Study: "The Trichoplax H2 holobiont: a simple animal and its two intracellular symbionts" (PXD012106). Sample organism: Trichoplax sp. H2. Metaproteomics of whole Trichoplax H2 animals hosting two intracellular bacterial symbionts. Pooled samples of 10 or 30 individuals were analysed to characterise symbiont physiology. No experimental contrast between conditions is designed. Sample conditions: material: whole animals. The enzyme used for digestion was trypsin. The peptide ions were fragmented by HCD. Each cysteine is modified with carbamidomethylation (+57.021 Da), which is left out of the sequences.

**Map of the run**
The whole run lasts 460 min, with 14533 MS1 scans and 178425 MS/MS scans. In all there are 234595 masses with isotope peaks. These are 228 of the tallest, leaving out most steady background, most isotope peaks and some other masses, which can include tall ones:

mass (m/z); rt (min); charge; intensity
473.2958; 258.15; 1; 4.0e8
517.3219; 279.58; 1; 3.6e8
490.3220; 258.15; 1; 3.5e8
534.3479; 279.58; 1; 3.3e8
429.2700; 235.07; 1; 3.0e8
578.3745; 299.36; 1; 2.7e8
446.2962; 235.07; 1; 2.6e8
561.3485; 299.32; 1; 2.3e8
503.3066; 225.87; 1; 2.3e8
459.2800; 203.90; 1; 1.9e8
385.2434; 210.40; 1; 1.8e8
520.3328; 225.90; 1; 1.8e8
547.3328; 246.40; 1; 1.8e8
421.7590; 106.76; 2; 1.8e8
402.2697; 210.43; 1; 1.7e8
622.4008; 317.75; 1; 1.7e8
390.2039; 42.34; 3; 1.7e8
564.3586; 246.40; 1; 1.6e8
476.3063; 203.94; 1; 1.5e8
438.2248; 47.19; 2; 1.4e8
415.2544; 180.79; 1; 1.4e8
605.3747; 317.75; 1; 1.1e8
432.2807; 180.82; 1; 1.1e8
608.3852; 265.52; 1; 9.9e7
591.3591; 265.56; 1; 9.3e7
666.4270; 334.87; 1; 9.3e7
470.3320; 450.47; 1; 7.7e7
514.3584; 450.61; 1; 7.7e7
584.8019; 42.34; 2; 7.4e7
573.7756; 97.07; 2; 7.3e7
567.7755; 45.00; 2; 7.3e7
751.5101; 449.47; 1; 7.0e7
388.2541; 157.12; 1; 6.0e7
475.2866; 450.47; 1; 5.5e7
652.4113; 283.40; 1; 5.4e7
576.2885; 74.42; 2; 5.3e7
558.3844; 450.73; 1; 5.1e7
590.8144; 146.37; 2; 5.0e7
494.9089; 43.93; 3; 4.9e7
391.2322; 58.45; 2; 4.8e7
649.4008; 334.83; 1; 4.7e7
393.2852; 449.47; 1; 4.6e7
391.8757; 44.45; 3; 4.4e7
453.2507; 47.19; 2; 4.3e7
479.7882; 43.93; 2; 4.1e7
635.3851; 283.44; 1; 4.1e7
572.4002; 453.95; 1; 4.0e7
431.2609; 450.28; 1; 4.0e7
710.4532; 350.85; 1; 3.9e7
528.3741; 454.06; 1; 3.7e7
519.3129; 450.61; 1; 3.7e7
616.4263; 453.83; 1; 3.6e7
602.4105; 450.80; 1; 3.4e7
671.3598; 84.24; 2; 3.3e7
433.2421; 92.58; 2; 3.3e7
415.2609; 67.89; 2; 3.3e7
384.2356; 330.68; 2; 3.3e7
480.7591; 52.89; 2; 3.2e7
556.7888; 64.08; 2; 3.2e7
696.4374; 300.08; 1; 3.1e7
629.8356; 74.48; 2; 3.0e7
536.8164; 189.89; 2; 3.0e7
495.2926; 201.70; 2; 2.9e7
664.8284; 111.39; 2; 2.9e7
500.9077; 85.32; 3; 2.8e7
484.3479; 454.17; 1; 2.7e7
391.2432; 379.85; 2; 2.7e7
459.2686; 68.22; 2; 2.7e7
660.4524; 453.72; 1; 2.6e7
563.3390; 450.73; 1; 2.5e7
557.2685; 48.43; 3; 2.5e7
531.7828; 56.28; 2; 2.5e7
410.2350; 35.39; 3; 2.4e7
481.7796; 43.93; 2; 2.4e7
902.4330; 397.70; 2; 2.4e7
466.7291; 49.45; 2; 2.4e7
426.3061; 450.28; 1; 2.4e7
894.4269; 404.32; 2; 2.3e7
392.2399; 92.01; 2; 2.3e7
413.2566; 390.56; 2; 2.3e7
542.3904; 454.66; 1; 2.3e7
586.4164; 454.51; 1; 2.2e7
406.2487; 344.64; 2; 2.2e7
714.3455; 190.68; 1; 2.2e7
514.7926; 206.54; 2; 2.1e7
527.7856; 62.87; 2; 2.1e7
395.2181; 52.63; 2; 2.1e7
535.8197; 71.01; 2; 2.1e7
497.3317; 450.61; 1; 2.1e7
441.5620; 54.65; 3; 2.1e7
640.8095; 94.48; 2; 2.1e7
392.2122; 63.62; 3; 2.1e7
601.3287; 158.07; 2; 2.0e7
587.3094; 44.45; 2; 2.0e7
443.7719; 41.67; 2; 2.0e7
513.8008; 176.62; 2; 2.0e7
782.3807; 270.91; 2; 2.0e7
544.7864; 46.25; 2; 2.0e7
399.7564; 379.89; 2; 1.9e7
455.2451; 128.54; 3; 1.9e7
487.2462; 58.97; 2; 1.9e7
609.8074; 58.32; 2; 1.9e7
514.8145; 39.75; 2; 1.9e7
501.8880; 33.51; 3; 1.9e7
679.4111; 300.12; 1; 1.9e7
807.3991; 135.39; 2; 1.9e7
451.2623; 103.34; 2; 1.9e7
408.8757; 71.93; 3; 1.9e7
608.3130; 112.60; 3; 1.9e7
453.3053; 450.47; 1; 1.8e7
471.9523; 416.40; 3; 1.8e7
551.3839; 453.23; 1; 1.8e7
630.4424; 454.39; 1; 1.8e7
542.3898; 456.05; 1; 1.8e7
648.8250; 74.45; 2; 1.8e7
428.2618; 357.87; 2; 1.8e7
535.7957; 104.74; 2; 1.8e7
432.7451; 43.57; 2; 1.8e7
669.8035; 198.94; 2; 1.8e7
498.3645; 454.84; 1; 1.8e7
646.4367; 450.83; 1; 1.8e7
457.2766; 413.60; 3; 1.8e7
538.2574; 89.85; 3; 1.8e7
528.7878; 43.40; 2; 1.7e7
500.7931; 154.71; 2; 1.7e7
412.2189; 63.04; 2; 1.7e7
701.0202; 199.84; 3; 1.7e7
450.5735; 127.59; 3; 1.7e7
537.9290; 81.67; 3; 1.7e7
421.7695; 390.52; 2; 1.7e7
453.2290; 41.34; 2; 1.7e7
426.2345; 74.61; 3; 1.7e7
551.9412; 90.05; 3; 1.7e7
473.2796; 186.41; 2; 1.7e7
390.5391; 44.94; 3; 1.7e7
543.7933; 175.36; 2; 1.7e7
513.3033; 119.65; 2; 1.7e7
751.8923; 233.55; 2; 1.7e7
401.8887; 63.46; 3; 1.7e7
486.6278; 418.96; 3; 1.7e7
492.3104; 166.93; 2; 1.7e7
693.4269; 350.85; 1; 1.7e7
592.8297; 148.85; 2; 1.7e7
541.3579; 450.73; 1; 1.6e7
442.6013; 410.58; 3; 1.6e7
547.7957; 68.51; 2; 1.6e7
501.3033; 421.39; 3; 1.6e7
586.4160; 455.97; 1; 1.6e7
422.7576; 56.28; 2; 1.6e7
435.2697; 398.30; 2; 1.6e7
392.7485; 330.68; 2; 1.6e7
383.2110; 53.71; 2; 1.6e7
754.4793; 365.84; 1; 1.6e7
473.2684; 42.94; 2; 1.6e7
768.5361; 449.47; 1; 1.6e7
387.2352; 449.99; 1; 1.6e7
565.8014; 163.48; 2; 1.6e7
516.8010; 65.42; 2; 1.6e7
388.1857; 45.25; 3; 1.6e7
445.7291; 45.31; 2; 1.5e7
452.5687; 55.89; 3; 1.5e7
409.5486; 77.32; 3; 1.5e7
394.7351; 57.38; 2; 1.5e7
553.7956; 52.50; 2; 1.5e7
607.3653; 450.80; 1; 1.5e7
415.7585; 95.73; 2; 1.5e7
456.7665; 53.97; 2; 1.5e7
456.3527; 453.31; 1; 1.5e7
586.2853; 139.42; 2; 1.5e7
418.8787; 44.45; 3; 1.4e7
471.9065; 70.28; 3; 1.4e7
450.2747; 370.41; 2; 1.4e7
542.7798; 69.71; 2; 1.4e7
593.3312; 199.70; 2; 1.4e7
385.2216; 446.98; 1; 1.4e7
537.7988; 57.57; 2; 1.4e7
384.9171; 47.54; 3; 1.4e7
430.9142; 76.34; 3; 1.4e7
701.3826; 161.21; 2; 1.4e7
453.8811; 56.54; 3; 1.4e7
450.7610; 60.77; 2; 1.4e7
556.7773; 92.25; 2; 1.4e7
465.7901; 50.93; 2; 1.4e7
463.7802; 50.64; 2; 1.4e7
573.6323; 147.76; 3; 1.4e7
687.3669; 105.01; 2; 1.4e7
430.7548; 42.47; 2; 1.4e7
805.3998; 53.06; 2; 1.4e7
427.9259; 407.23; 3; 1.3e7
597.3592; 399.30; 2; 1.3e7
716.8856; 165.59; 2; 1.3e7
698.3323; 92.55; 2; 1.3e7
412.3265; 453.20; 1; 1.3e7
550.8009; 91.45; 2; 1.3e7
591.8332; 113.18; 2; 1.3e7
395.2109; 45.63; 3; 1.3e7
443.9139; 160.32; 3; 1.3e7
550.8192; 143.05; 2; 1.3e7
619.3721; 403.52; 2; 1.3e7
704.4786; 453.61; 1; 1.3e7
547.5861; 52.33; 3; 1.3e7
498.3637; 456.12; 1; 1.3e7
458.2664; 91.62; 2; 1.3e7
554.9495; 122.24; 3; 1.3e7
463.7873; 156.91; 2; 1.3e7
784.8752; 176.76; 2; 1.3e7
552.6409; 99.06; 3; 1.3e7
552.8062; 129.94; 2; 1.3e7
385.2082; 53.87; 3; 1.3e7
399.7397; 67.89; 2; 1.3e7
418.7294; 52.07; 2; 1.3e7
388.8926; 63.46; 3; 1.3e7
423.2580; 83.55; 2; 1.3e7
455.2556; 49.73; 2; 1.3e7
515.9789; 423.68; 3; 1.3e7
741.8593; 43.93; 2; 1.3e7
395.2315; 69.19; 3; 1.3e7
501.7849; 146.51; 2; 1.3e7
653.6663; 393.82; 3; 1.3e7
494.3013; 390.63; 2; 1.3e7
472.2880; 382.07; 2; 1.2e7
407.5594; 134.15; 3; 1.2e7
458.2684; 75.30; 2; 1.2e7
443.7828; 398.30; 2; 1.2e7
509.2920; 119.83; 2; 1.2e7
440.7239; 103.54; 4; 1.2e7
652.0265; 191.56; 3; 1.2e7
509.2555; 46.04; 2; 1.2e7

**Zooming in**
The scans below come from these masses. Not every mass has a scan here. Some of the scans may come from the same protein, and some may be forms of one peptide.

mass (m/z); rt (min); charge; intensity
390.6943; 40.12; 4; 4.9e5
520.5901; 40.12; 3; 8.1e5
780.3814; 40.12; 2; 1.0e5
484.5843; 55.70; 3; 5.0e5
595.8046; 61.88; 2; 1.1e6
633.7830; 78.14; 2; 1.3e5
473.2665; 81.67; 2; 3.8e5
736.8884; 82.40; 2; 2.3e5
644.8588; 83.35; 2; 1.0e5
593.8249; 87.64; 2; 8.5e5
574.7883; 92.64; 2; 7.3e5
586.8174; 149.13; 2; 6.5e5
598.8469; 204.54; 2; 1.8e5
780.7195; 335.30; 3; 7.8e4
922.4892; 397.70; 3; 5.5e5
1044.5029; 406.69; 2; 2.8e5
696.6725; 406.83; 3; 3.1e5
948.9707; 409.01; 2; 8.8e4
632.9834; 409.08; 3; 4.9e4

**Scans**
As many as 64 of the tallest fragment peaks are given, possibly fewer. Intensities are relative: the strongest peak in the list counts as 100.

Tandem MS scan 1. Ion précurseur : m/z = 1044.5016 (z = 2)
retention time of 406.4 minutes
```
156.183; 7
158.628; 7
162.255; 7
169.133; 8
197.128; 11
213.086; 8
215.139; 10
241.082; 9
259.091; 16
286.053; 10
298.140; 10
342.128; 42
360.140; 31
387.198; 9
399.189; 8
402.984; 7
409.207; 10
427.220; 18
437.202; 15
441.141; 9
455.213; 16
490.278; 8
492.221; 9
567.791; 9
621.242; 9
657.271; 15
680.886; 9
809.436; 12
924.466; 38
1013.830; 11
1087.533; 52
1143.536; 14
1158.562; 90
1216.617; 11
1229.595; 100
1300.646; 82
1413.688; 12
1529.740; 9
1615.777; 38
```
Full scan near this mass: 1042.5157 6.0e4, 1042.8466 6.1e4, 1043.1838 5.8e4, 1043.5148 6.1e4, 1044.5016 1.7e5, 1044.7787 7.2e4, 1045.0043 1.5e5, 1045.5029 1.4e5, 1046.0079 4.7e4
Best hit: EETLSDLAAAYDAFTELTK - 99%
From: BRO1 domain-containing protein (TRIADDRAFT_38299, B3S8N5, Trichoplax adhaerens)
Matched peaks: TL-18 internal (197.128), TL internal (215.139), b2-18 (241.082), b2 (259.091), b3-18 (342.128), b3 (360.140), b4-18 (455.213), y4 (490.278), b6-18 (657.271), y7 (809.436), y8 (924.466), y9 (1087.533), y10 (1158.562), y11 (1229.595), y12 (1300.646), y15 (1615.777)

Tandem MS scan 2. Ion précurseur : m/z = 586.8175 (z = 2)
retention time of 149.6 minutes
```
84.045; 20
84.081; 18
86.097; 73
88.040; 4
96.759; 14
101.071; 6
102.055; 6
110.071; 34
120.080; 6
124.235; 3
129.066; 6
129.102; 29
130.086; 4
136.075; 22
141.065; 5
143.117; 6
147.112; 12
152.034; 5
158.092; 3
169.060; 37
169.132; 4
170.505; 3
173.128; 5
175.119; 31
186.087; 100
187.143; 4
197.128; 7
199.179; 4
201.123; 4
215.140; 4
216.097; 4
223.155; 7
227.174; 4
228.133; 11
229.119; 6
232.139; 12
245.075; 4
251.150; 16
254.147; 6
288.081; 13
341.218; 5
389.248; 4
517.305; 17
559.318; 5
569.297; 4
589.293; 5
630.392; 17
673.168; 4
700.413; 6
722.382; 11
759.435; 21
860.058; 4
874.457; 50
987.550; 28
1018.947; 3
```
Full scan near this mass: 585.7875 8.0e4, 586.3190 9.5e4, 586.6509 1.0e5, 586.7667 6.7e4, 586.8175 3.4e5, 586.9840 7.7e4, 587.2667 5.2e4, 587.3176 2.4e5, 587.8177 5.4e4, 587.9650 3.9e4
Best hit: GQIDELQTLR - 99%
From: BRO1 domain-containing protein (TRIADDRAFT_38299, B3S8N5, Trichoplax adhaerens)
Matched peaks: imm(E-18) (84.045), imm(L/I) (86.097), imm(D) (88.040), imm(Q) (101.071), imm(E) (102.055), a2 (158.092), b2-17 (169.060), y1 (175.119), b2 (186.087), TL-28 internal (187.143), TL-18 internal (197.128), ID-28 internal (201.123), TL internal (215.140), ID internal (229.119), DE internal (245.075), y3 (389.248), y4 (517.305), y5 (630.392), y6 (759.435), y7 (874.457), y8 (987.550)

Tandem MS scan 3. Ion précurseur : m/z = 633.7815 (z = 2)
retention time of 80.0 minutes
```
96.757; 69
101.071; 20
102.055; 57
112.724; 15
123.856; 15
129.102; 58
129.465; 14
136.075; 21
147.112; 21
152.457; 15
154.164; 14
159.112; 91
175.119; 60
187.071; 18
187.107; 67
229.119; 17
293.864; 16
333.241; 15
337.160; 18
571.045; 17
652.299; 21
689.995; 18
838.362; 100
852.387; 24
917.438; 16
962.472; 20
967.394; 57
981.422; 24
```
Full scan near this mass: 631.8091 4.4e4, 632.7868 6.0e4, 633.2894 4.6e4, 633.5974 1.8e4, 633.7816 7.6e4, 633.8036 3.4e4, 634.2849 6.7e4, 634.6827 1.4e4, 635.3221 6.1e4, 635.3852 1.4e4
Best hit: no peptide assigned

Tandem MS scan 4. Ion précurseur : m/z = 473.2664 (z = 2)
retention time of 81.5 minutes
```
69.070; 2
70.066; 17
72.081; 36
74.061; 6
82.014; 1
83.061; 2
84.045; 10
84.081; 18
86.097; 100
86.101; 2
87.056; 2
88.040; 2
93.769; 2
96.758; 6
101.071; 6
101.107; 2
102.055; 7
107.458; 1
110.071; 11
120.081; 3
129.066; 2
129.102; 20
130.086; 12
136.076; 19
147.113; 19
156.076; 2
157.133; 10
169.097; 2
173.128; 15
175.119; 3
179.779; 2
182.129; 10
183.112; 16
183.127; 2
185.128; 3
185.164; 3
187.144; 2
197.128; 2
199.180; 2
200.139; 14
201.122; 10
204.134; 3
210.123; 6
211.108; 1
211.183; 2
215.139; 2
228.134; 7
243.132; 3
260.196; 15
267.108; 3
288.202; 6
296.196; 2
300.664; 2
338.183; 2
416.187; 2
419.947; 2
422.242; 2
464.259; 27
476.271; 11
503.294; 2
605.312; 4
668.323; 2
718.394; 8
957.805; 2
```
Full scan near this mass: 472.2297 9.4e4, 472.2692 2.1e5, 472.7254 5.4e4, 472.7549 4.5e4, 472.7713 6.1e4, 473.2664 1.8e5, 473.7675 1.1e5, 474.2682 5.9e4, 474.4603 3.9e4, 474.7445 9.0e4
Best hit: QVIESELK - 99%
From: BRO1 domain-containing protein (TRIADDRAFT_38299, B3S8N5, Trichoplax adhaerens)
Matched peaks: imm(V) (72.081), imm(E-18) (84.045), imm(K-17) (84.081), imm(L/I) (86.097), a1 (101.071), imm(K) (101.107), imm(E) (102.055), y1-18 (129.102), y1-17 (130.086), y1 (147.113), a2 (200.139), b2-18 (210.123), b2-17 (211.108), IE-28 internal (215.139), b2 (228.134), IE internal (243.132), y2 (260.196), p-18^2 (464.259), y4 (476.271), y5 (605.312), b6-18 (668.323), y6 (718.394)

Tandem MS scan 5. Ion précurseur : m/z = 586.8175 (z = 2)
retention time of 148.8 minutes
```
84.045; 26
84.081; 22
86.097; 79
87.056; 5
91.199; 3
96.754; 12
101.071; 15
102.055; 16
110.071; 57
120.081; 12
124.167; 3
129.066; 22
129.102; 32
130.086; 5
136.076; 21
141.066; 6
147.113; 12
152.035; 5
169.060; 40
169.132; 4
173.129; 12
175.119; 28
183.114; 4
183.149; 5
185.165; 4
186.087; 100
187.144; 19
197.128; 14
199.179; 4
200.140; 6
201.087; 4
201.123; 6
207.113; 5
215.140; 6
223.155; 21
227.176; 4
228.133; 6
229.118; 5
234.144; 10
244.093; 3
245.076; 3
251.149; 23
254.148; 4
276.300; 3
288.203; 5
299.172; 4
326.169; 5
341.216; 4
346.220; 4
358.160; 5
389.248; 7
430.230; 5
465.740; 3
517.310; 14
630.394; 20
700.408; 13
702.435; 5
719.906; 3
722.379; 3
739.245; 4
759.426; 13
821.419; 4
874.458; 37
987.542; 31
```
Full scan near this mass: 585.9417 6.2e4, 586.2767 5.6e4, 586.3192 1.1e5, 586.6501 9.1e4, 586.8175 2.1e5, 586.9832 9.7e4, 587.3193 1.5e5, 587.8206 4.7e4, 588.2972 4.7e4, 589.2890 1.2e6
The same precursor as scan 2. The peaks in common include scan 2's b2, y1, y3, y4, y5, y6, y7 and y8.
Best hit: GQIDELQTLR - 99%
From: BRO1 domain-containing protein (TRIADDRAFT_38299, B3S8N5, Trichoplax adhaerens)
Matched peaks: imm(E-18) (84.045), imm(L/I) (86.097), imm(Q) (101.071), imm(E) (102.055), b2-17 (169.060), y1 (175.119), b2 (186.087), TL-28 internal (187.144), TL-18 internal (197.128), ID-28 internal (201.123), TL internal (215.140), ID internal (229.118), DE internal (245.076), y2 (288.203), b3 (299.172), IDE internal (358.160), y3 (389.248), y4 (517.310), y5 (630.394), y6 (759.426), y7 (874.458), y8 (987.542)

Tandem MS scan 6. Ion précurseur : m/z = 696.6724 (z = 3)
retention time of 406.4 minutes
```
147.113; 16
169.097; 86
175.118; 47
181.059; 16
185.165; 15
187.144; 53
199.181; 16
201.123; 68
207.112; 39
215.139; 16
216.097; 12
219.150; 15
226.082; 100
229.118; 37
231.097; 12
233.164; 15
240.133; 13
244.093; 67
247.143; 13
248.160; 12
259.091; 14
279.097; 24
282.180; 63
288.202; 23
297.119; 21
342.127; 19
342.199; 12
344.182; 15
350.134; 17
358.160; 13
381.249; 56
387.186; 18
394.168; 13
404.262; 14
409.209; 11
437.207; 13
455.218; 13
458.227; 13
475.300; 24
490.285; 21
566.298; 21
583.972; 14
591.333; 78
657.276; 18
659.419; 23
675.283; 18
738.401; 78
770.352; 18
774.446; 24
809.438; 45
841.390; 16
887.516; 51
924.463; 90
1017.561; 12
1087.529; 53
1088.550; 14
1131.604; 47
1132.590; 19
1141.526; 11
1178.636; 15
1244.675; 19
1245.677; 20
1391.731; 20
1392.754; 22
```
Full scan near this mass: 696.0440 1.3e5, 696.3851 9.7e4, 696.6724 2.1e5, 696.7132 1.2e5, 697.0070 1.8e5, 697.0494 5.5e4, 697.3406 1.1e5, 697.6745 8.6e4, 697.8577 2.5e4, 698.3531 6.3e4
The same neutral mass as scan 1, at another charge and at about the same time. Shared peaks include that scan's b2, y4, y7, y8 and y9.
Best hit: EETLSDLAAAYDAFTELTK - 99%
From: BRO1 domain-containing protein (TRIADDRAFT_38299, B3S8N5, Trichoplax adhaerens)
Matched peaks: y1 (147.113), a2 (231.097), y2 (248.160), b2 (259.091), b3-18 (342.127), ETL internal (344.182), AYD internal (350.134), SDLA internal (387.186), y4 (490.285), y5 (591.333), b6-18 (657.276), b6 (675.283), y6 (738.401), b7-18 (770.352), y7 (809.438), b8-18 (841.390), y8 (924.463), y9 (1087.529)
Likely co-fragmented peptide: ENAPAIVFIDEIDAIATKR [z=3] - y1 (175.118), b2 (244.093), y3 (404.262), y4 (475.300), y6 (659.419), y7 (774.446), y10 (1131.604), y11 (1244.675)

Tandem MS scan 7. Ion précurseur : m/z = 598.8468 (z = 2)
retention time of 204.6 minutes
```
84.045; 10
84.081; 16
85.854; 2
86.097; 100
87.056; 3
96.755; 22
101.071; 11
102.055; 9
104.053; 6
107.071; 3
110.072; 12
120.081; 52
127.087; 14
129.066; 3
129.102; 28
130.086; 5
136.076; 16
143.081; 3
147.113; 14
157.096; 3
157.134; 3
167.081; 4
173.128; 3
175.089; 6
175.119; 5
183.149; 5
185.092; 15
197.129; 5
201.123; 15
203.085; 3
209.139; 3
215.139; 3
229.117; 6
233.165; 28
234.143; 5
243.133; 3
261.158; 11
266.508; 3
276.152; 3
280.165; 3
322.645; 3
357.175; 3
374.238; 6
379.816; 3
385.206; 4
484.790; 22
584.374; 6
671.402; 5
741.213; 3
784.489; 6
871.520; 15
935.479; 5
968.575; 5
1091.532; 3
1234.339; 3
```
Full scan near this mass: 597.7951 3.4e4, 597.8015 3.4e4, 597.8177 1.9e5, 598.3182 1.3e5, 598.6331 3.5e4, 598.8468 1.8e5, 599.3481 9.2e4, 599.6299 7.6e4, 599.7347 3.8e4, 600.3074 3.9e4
Best hit: LDPSLSPILNK - 99%
From: Dynein axonemal heavy chain 2 (TRIADDRAFT_23475, B3RUD9, Trichoplax adhaerens)
Matched peaks: imm(K-17) (84.081), imm(L/I) (86.097), imm(N) (87.056), y1-18 (129.102), y1-17 (130.086), y1 (147.113), a2 (201.123), b2 (229.117), y2 (261.158), y3 (374.238), PSLS internal (385.206), y9^2 (484.790), y5 (584.374), y6 (671.402), y7 (784.489), y8 (871.520), y9 (968.575)

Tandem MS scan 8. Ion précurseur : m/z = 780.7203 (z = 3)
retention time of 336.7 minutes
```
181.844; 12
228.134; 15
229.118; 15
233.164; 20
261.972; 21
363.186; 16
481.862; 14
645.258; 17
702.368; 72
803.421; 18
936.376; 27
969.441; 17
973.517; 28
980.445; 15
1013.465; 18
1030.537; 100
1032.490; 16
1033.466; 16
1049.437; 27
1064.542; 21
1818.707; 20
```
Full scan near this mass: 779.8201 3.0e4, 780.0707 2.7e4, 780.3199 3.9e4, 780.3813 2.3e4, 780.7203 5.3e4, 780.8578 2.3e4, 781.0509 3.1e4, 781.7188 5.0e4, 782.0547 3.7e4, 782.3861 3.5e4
Best hit: not identified

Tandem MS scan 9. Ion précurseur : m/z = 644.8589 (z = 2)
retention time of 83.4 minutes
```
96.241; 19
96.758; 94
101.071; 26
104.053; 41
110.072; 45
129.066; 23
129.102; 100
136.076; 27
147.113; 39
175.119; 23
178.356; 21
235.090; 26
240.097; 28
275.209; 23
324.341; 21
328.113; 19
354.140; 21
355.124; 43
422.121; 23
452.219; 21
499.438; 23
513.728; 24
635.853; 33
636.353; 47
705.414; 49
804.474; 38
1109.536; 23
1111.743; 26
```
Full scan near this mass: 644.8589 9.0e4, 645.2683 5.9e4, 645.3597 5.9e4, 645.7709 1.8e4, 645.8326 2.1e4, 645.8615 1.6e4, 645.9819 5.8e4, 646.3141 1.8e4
Best hit: QQDLVTSELKK - 90%
From: BRO1 domain-containing protein (TRIADDRAFT_38299, B3S8N5, Trichoplax adhaerens)
Matched peaks: a1 (101.071), y1-18 (129.102), y1 (147.113), b2-17 (240.097), y2 (275.209), b3-18 (354.140), b3-17 (355.124), p-18^2 (635.853), p-17^2 (636.353), y6 (705.414), y7 (804.474)

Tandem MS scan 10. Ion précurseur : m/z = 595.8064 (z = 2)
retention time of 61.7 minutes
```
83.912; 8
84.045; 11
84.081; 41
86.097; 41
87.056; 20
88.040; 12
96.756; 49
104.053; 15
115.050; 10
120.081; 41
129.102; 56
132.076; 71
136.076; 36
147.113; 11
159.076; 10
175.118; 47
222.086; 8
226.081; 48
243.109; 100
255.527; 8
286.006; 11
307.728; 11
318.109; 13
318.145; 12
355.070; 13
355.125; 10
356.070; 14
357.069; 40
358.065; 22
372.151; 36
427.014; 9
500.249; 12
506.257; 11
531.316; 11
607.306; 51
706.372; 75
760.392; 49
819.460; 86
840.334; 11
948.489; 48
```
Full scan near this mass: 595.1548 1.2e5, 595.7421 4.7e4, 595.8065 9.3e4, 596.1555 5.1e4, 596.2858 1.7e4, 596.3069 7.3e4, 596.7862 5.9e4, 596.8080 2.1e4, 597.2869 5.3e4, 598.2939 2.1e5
Best hit: NQEIVTETTR - 99%
From: BRO1 domain-containing protein (TRIADDRAFT_38299, B3S8N5, Trichoplax adhaerens)
Matched peaks: imm(E-18) (84.045), imm(L/I) (86.097), a1 (87.056), y1 (175.118), b2-17 (226.081), b2 (243.109), b3-17 (355.125), b3 (372.151), y4 (506.257), y5 (607.306), y6 (706.372), y7 (819.460)

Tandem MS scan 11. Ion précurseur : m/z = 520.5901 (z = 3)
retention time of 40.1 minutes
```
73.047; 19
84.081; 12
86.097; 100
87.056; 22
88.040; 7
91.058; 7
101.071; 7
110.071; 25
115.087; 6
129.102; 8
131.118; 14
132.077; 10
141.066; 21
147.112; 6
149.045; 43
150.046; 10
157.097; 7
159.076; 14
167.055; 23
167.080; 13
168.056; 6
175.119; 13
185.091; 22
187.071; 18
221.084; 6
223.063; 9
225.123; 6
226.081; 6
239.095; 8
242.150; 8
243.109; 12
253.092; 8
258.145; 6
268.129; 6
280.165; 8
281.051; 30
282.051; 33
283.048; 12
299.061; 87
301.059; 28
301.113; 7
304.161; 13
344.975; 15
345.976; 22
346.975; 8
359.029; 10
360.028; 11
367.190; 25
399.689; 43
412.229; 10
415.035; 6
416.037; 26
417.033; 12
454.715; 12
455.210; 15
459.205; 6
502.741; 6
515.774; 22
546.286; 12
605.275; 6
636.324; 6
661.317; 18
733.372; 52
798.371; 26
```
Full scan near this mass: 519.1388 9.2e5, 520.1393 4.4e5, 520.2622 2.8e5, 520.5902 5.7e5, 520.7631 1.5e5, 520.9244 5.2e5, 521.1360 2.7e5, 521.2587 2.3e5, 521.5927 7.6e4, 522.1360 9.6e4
Best hit: ADNQTPSIPSHHQK - 99%
From: BRO1 domain-containing protein (TRIADDRAFT_38299, B3S8N5, Trichoplax adhaerens)
Matched peaks: imm(K-17) (84.081), imm(L/I) (86.097), imm(N) (87.056), imm(D) (88.040), imm(Q) (101.071), imm(H) (110.071), y1-18 (129.102), y1 (147.112), a2 (159.076), b2 (187.071), y2-17 (258.145), b3 (301.113), y6^2 (367.190), y3 (412.229), y9^2 (515.774), y5 (636.324), y6 (733.372)

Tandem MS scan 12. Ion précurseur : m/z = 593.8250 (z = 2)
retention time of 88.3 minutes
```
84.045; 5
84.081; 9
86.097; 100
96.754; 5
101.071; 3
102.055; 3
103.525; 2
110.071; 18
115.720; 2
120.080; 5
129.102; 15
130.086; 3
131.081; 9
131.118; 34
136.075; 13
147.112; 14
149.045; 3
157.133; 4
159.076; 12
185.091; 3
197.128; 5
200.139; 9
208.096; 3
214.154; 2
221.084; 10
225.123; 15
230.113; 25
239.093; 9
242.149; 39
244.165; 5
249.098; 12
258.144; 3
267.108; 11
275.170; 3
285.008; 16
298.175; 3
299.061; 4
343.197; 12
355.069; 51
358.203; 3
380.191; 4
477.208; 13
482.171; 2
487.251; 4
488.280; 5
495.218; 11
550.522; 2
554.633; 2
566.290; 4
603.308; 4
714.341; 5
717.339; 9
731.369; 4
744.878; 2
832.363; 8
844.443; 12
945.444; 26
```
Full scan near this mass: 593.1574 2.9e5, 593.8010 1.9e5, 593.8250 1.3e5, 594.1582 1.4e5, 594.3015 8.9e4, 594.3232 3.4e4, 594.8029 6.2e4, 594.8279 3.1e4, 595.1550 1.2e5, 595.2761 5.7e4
Best hit: SAALIQDGGVQK - 99%
From: BRO1 domain-containing protein (TRIADDRAFT_38299, B3S8N5, Trichoplax adhaerens)
Matched peaks: imm(Q-17) (84.045), imm(K-17) (84.081), imm(L/I) (86.097), imm(Q) (101.071), y1-18 (129.102), y1-17 (130.086), a2 (131.081), y1 (147.112), b2 (159.076), b3 (230.113), y2-17 (258.144), y2 (275.170), b4 (343.197), y5 (488.280), y6 (603.308), y7-17 (714.341), y7 (731.369), y8 (844.443)
Likely co-fragmented peptide: LQLDTEENPK [z=2] - b2 (242.149), y2 (244.165), y4 (487.251), y6 (717.339), y7 (832.363), y8 (945.444)

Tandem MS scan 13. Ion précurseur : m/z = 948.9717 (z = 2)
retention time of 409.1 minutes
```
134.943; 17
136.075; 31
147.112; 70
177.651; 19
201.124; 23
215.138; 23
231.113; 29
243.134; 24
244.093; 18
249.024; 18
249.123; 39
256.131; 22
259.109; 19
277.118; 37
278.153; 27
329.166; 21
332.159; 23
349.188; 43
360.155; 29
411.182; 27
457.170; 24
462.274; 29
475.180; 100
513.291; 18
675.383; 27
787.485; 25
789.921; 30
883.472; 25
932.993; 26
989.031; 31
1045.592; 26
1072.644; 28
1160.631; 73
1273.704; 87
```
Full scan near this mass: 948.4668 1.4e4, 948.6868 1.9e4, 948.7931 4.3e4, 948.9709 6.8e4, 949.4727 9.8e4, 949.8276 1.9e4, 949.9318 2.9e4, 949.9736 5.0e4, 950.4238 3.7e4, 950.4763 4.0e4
Best hit: EFTDMLDEEVLLLAMK - 99%
From: Dynein axonemal heavy chain 2 (TRIADDRAFT_23475, B3RUD9, Trichoplax adhaerens)
Matched peaks: y1 (147.112), a2 (249.123), b2-18 (259.109), b2 (277.118), y2 (278.153), y3-17 (332.159), y3 (349.188), b3-18 (360.155), y4 (462.274), b4-18 (475.180), y9 (1045.592), y10 (1160.631), y11 (1273.704)

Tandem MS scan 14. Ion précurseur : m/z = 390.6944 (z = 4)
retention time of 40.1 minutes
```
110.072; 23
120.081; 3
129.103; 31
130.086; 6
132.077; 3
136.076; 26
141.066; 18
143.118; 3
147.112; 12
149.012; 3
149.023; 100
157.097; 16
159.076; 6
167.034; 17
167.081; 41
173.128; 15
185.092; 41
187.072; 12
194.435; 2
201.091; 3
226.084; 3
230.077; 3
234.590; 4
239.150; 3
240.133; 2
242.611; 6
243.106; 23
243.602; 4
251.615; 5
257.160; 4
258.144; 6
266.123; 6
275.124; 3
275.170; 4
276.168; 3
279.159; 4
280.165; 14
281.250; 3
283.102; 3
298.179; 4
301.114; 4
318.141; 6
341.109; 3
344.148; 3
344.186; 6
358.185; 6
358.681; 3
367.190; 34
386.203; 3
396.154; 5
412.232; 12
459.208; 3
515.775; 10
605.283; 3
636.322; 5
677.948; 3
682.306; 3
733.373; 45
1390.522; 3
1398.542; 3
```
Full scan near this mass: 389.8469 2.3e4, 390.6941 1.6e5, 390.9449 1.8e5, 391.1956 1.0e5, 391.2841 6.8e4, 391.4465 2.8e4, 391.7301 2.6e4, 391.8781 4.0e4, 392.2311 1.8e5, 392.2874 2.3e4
The same neutral mass as scan 11, at another charge and at about the same time. The peaks in common include scan 11's b2, b3, y1, y3, y5, y6, y6^2 and y9^2.
Best hit: ADNQTPSIPSHHQK - 99%
From: BRO1 domain-containing protein (TRIADDRAFT_38299, B3S8N5, Trichoplax adhaerens)
Matched peaks: imm(H) (110.072), y1-18 (129.103), y1-17 (130.086), y1 (147.112), a2 (159.076), b2 (187.072), y2-18 (257.160), y2-17 (258.144), y2 (275.170), b3-18 (283.102), b3 (301.114), y9^3 (344.186), y6-18^2 (358.185), y6-17^2 (358.681), y6^2 (367.190), y3 (412.232), PSHH internal (459.208), y9^2 (515.775), y5 (636.322), y6 (733.373)

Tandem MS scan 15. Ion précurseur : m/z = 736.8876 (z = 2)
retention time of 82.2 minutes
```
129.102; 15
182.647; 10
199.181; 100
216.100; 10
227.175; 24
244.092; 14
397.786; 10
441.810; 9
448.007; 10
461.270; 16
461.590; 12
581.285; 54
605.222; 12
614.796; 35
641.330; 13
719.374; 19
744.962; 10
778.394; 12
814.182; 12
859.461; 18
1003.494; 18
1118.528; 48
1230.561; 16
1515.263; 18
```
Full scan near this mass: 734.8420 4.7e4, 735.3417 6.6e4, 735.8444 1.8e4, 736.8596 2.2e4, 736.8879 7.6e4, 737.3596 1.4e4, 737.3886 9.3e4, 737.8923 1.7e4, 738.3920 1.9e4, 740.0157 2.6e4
Best hit: LIQDGSAQAQSNLK - 90%
From: Dynein axonemal heavy chain 2 (TRIADDRAFT_23475, B3RUD9, Trichoplax adhaerens)
Matched peaks: y1-18 (129.102), a2 (199.181), QS internal (216.100), b2 (227.175), QD internal (244.092), y4 (461.270), y12-18^2 (614.796), y8 (859.461), y11 (1118.528)

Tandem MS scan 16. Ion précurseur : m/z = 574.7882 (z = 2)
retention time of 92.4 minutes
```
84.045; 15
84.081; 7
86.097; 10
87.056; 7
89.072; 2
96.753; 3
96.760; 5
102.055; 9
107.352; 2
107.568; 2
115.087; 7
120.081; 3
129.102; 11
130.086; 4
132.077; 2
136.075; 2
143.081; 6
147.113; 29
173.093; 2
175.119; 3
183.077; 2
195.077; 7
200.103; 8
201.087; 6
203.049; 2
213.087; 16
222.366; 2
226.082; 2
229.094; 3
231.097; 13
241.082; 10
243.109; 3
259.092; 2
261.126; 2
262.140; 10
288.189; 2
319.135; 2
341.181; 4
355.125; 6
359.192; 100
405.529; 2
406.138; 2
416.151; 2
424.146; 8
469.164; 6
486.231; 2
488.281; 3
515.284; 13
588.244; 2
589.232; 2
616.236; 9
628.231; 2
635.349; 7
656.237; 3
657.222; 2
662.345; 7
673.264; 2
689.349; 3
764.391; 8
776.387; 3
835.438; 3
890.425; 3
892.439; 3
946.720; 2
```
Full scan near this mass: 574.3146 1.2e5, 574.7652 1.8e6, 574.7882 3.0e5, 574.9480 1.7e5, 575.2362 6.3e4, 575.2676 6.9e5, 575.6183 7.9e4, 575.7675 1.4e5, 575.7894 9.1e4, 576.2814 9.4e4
Best hit: AANQEFLAER - 90%
From: BRO1 domain-containing protein (TRIADDRAFT_38299, B3S8N5, Trichoplax adhaerens)
Matched peaks: imm(E-18) (84.045), imm(L/I) (86.097), imm(N) (87.056), imm(E) (102.055), a2 (115.087), imm(F) (120.081), b2 (143.081), y1 (175.119), y4 (488.281), y5 (635.349), y6 (764.391)
Likely co-fragmented peptide: EENNFGVPDK [z=2] - y1 (147.113), b2 (259.092), y2 (262.140), y3 (359.192), y5 (515.284), y6 (662.345), y7 (776.387)

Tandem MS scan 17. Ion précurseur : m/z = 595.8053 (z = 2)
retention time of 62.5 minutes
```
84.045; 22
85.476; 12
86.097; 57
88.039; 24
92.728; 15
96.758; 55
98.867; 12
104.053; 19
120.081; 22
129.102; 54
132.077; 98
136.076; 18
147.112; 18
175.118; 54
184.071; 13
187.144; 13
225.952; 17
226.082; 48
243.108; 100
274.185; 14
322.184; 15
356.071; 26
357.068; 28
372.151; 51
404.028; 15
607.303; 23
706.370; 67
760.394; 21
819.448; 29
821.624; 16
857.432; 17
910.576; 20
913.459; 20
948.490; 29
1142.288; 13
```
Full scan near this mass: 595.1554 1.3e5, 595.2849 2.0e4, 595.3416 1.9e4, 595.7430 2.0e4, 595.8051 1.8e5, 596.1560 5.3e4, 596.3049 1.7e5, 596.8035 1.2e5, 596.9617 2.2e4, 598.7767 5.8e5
Same precursor as scan 10. The peaks in common include scan 10's b2, b3, y1, y5, y6 and y7.
Best hit: NQEIVTETTR - 99%
From: BRO1 domain-containing protein (TRIADDRAFT_38299, B3S8N5, Trichoplax adhaerens)
Matched peaks: imm(E-18) (84.045), imm(L/I) (86.097), y1 (175.118), b2-17 (226.082), b2 (243.108), b3 (372.151), y5 (607.303), y6 (706.370), y7 (819.448), y8 (948.490)

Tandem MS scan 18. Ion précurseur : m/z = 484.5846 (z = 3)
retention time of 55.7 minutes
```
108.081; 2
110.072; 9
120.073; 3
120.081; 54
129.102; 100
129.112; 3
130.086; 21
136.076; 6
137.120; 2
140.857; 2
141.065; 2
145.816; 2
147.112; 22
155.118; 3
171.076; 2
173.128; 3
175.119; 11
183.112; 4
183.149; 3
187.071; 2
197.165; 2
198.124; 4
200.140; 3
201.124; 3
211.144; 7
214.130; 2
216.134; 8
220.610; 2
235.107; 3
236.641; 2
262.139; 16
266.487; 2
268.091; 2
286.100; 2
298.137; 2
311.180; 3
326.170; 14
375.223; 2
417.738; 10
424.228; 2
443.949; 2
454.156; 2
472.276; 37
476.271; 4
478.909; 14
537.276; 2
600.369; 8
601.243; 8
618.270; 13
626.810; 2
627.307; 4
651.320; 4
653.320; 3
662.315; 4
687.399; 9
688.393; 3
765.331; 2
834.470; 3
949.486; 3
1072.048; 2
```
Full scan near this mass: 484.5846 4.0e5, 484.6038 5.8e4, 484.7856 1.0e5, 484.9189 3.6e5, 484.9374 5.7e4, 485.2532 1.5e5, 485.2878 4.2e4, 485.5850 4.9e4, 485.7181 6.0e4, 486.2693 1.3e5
Best hit: KADSTDFSKPLDK - 99%
From: BRO1 domain-containing protein (TRIADDRAFT_38299, B3S8N5, Trichoplax adhaerens)
Matched peaks: imm(F) (120.081), y1-18 (129.102), y1-17 (130.086), y1 (147.112), b2-17 (183.112), PL-28 internal (183.149), AD internal (187.071), SK-18 internal (198.124), b2 (200.140), PL internal (211.144), SK internal (216.134), FS internal (235.107), y4^2 (236.641), y2 (262.139), b3-17 (298.137), PLD internal (326.170), y3 (375.223), y7^2 (417.738), y4 (472.276), p-17^3 (478.909), y5 (600.369), b6-17 (601.243), b6 (618.270), y11^2 (626.810), b12^2 (653.320), y12^2 (662.315), y6 (687.399), b7 (765.331), y7 (834.470), y8 (949.486)

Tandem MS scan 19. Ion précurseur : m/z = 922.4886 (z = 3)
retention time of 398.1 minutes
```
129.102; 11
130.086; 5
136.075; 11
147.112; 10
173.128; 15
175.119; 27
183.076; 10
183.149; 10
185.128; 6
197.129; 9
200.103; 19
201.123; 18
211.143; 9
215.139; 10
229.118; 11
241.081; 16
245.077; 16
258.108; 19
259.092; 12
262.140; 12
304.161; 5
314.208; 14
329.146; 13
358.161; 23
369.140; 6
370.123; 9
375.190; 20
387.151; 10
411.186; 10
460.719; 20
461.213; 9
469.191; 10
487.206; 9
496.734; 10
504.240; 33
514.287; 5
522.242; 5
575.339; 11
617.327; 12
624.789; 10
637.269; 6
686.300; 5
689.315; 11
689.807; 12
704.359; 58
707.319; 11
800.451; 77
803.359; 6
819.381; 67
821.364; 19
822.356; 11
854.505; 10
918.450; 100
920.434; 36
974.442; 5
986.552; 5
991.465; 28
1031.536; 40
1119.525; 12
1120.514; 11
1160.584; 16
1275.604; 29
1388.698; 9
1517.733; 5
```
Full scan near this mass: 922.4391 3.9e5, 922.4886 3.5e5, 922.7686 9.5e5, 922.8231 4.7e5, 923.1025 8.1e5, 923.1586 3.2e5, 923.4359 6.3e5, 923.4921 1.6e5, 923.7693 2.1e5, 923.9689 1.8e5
Best hit: SLLAELNLPAAIEDTGGNSVPQSLLDK - 90%
From: BRO1 domain-containing protein (TRIADDRAFT_38299, B3S8N5, Trichoplax adhaerens)
Matched peaks: y1-18 (129.102), y1-17 (130.086), y1 (147.112), a2 (173.128), b2 (201.123), y2 (262.140), b3 (314.208), b5 (514.287), y5 (575.339), y7 (800.451), b8 (854.505), y9 (986.552)

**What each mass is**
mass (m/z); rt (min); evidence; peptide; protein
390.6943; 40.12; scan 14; ADNQTPSIPSHHQK; BRO1 domain-containing protein (B3S8N5)
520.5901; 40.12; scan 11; ADNQTPSIPSHHQK; BRO1 domain-containing protein (B3S8N5)
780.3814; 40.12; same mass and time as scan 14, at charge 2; ADNQTPSIPSHHQK; BRO1 domain-containing protein (B3S8N5)
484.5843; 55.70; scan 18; KADSTDFSKPLDK; BRO1 domain-containing protein (B3S8N5)
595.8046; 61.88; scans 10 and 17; NQEIVTETTR; BRO1 domain-containing protein (B3S8N5)
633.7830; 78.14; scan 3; not assigned; -
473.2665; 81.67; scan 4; QVIESELK; BRO1 domain-containing protein (B3S8N5)
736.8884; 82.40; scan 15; LIQDGSAQAQSNLK; Dynein axonemal heavy chain 2 (B3RUD9)
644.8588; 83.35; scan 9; QQDLVTSELKK; BRO1 domain-containing protein (B3S8N5)
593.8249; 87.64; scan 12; SAALIQDGGVQK; BRO1 domain-containing protein (B3S8N5)
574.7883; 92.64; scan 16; AANQEFLAER; BRO1 domain-containing protein (B3S8N5)
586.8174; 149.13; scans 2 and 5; GQIDELQTLR; BRO1 domain-containing protein (B3S8N5)
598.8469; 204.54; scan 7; LDPSLSPILNK; Dynein axonemal heavy chain 2 (B3RUD9)
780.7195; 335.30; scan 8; not assigned; -
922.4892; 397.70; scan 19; SLLAELNLPAAIEDTGGNSVPQSLLDK; BRO1 domain-containing protein (B3S8N5)
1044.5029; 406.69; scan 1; EETLSDLAAAYDAFTELTK; BRO1 domain-containing protein (B3S8N5)
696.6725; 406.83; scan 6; EETLSDLAAAYDAFTELTK; BRO1 domain-containing protein (B3S8N5)
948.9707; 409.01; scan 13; EFTDMLDEEVLLLAMK; Dynein axonemal heavy chain 2 (B3RUD9)
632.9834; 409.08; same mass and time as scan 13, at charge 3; EFTDMLDEEVLLLAMK; Dynein axonemal heavy chain 2 (B3RUD9)

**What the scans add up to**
- Scans 1, 2, 4, 5, 6, 9, 10, 11, 12, 14, 16, 17, 18 and 19: 10 peptides of BRO1 domain-containing protein (TRIADDRAFT_38299, B3S8N5, Trichoplax adhaerens). These scans cover residues 12-24, 39-48, 373-383, 393-431, 446-455, 566-573, 630-639, 649-667 and 715-728 of its 849 residues.
- Scans 7, 13 and 15: 3 peptides of Dynein axonemal heavy chain 2 (TRIADDRAFT_23475, B3RUD9, Trichoplax adhaerens). These scans cover residues 232-245, 1893-1908 and 3347-3357 of its 4324 residues.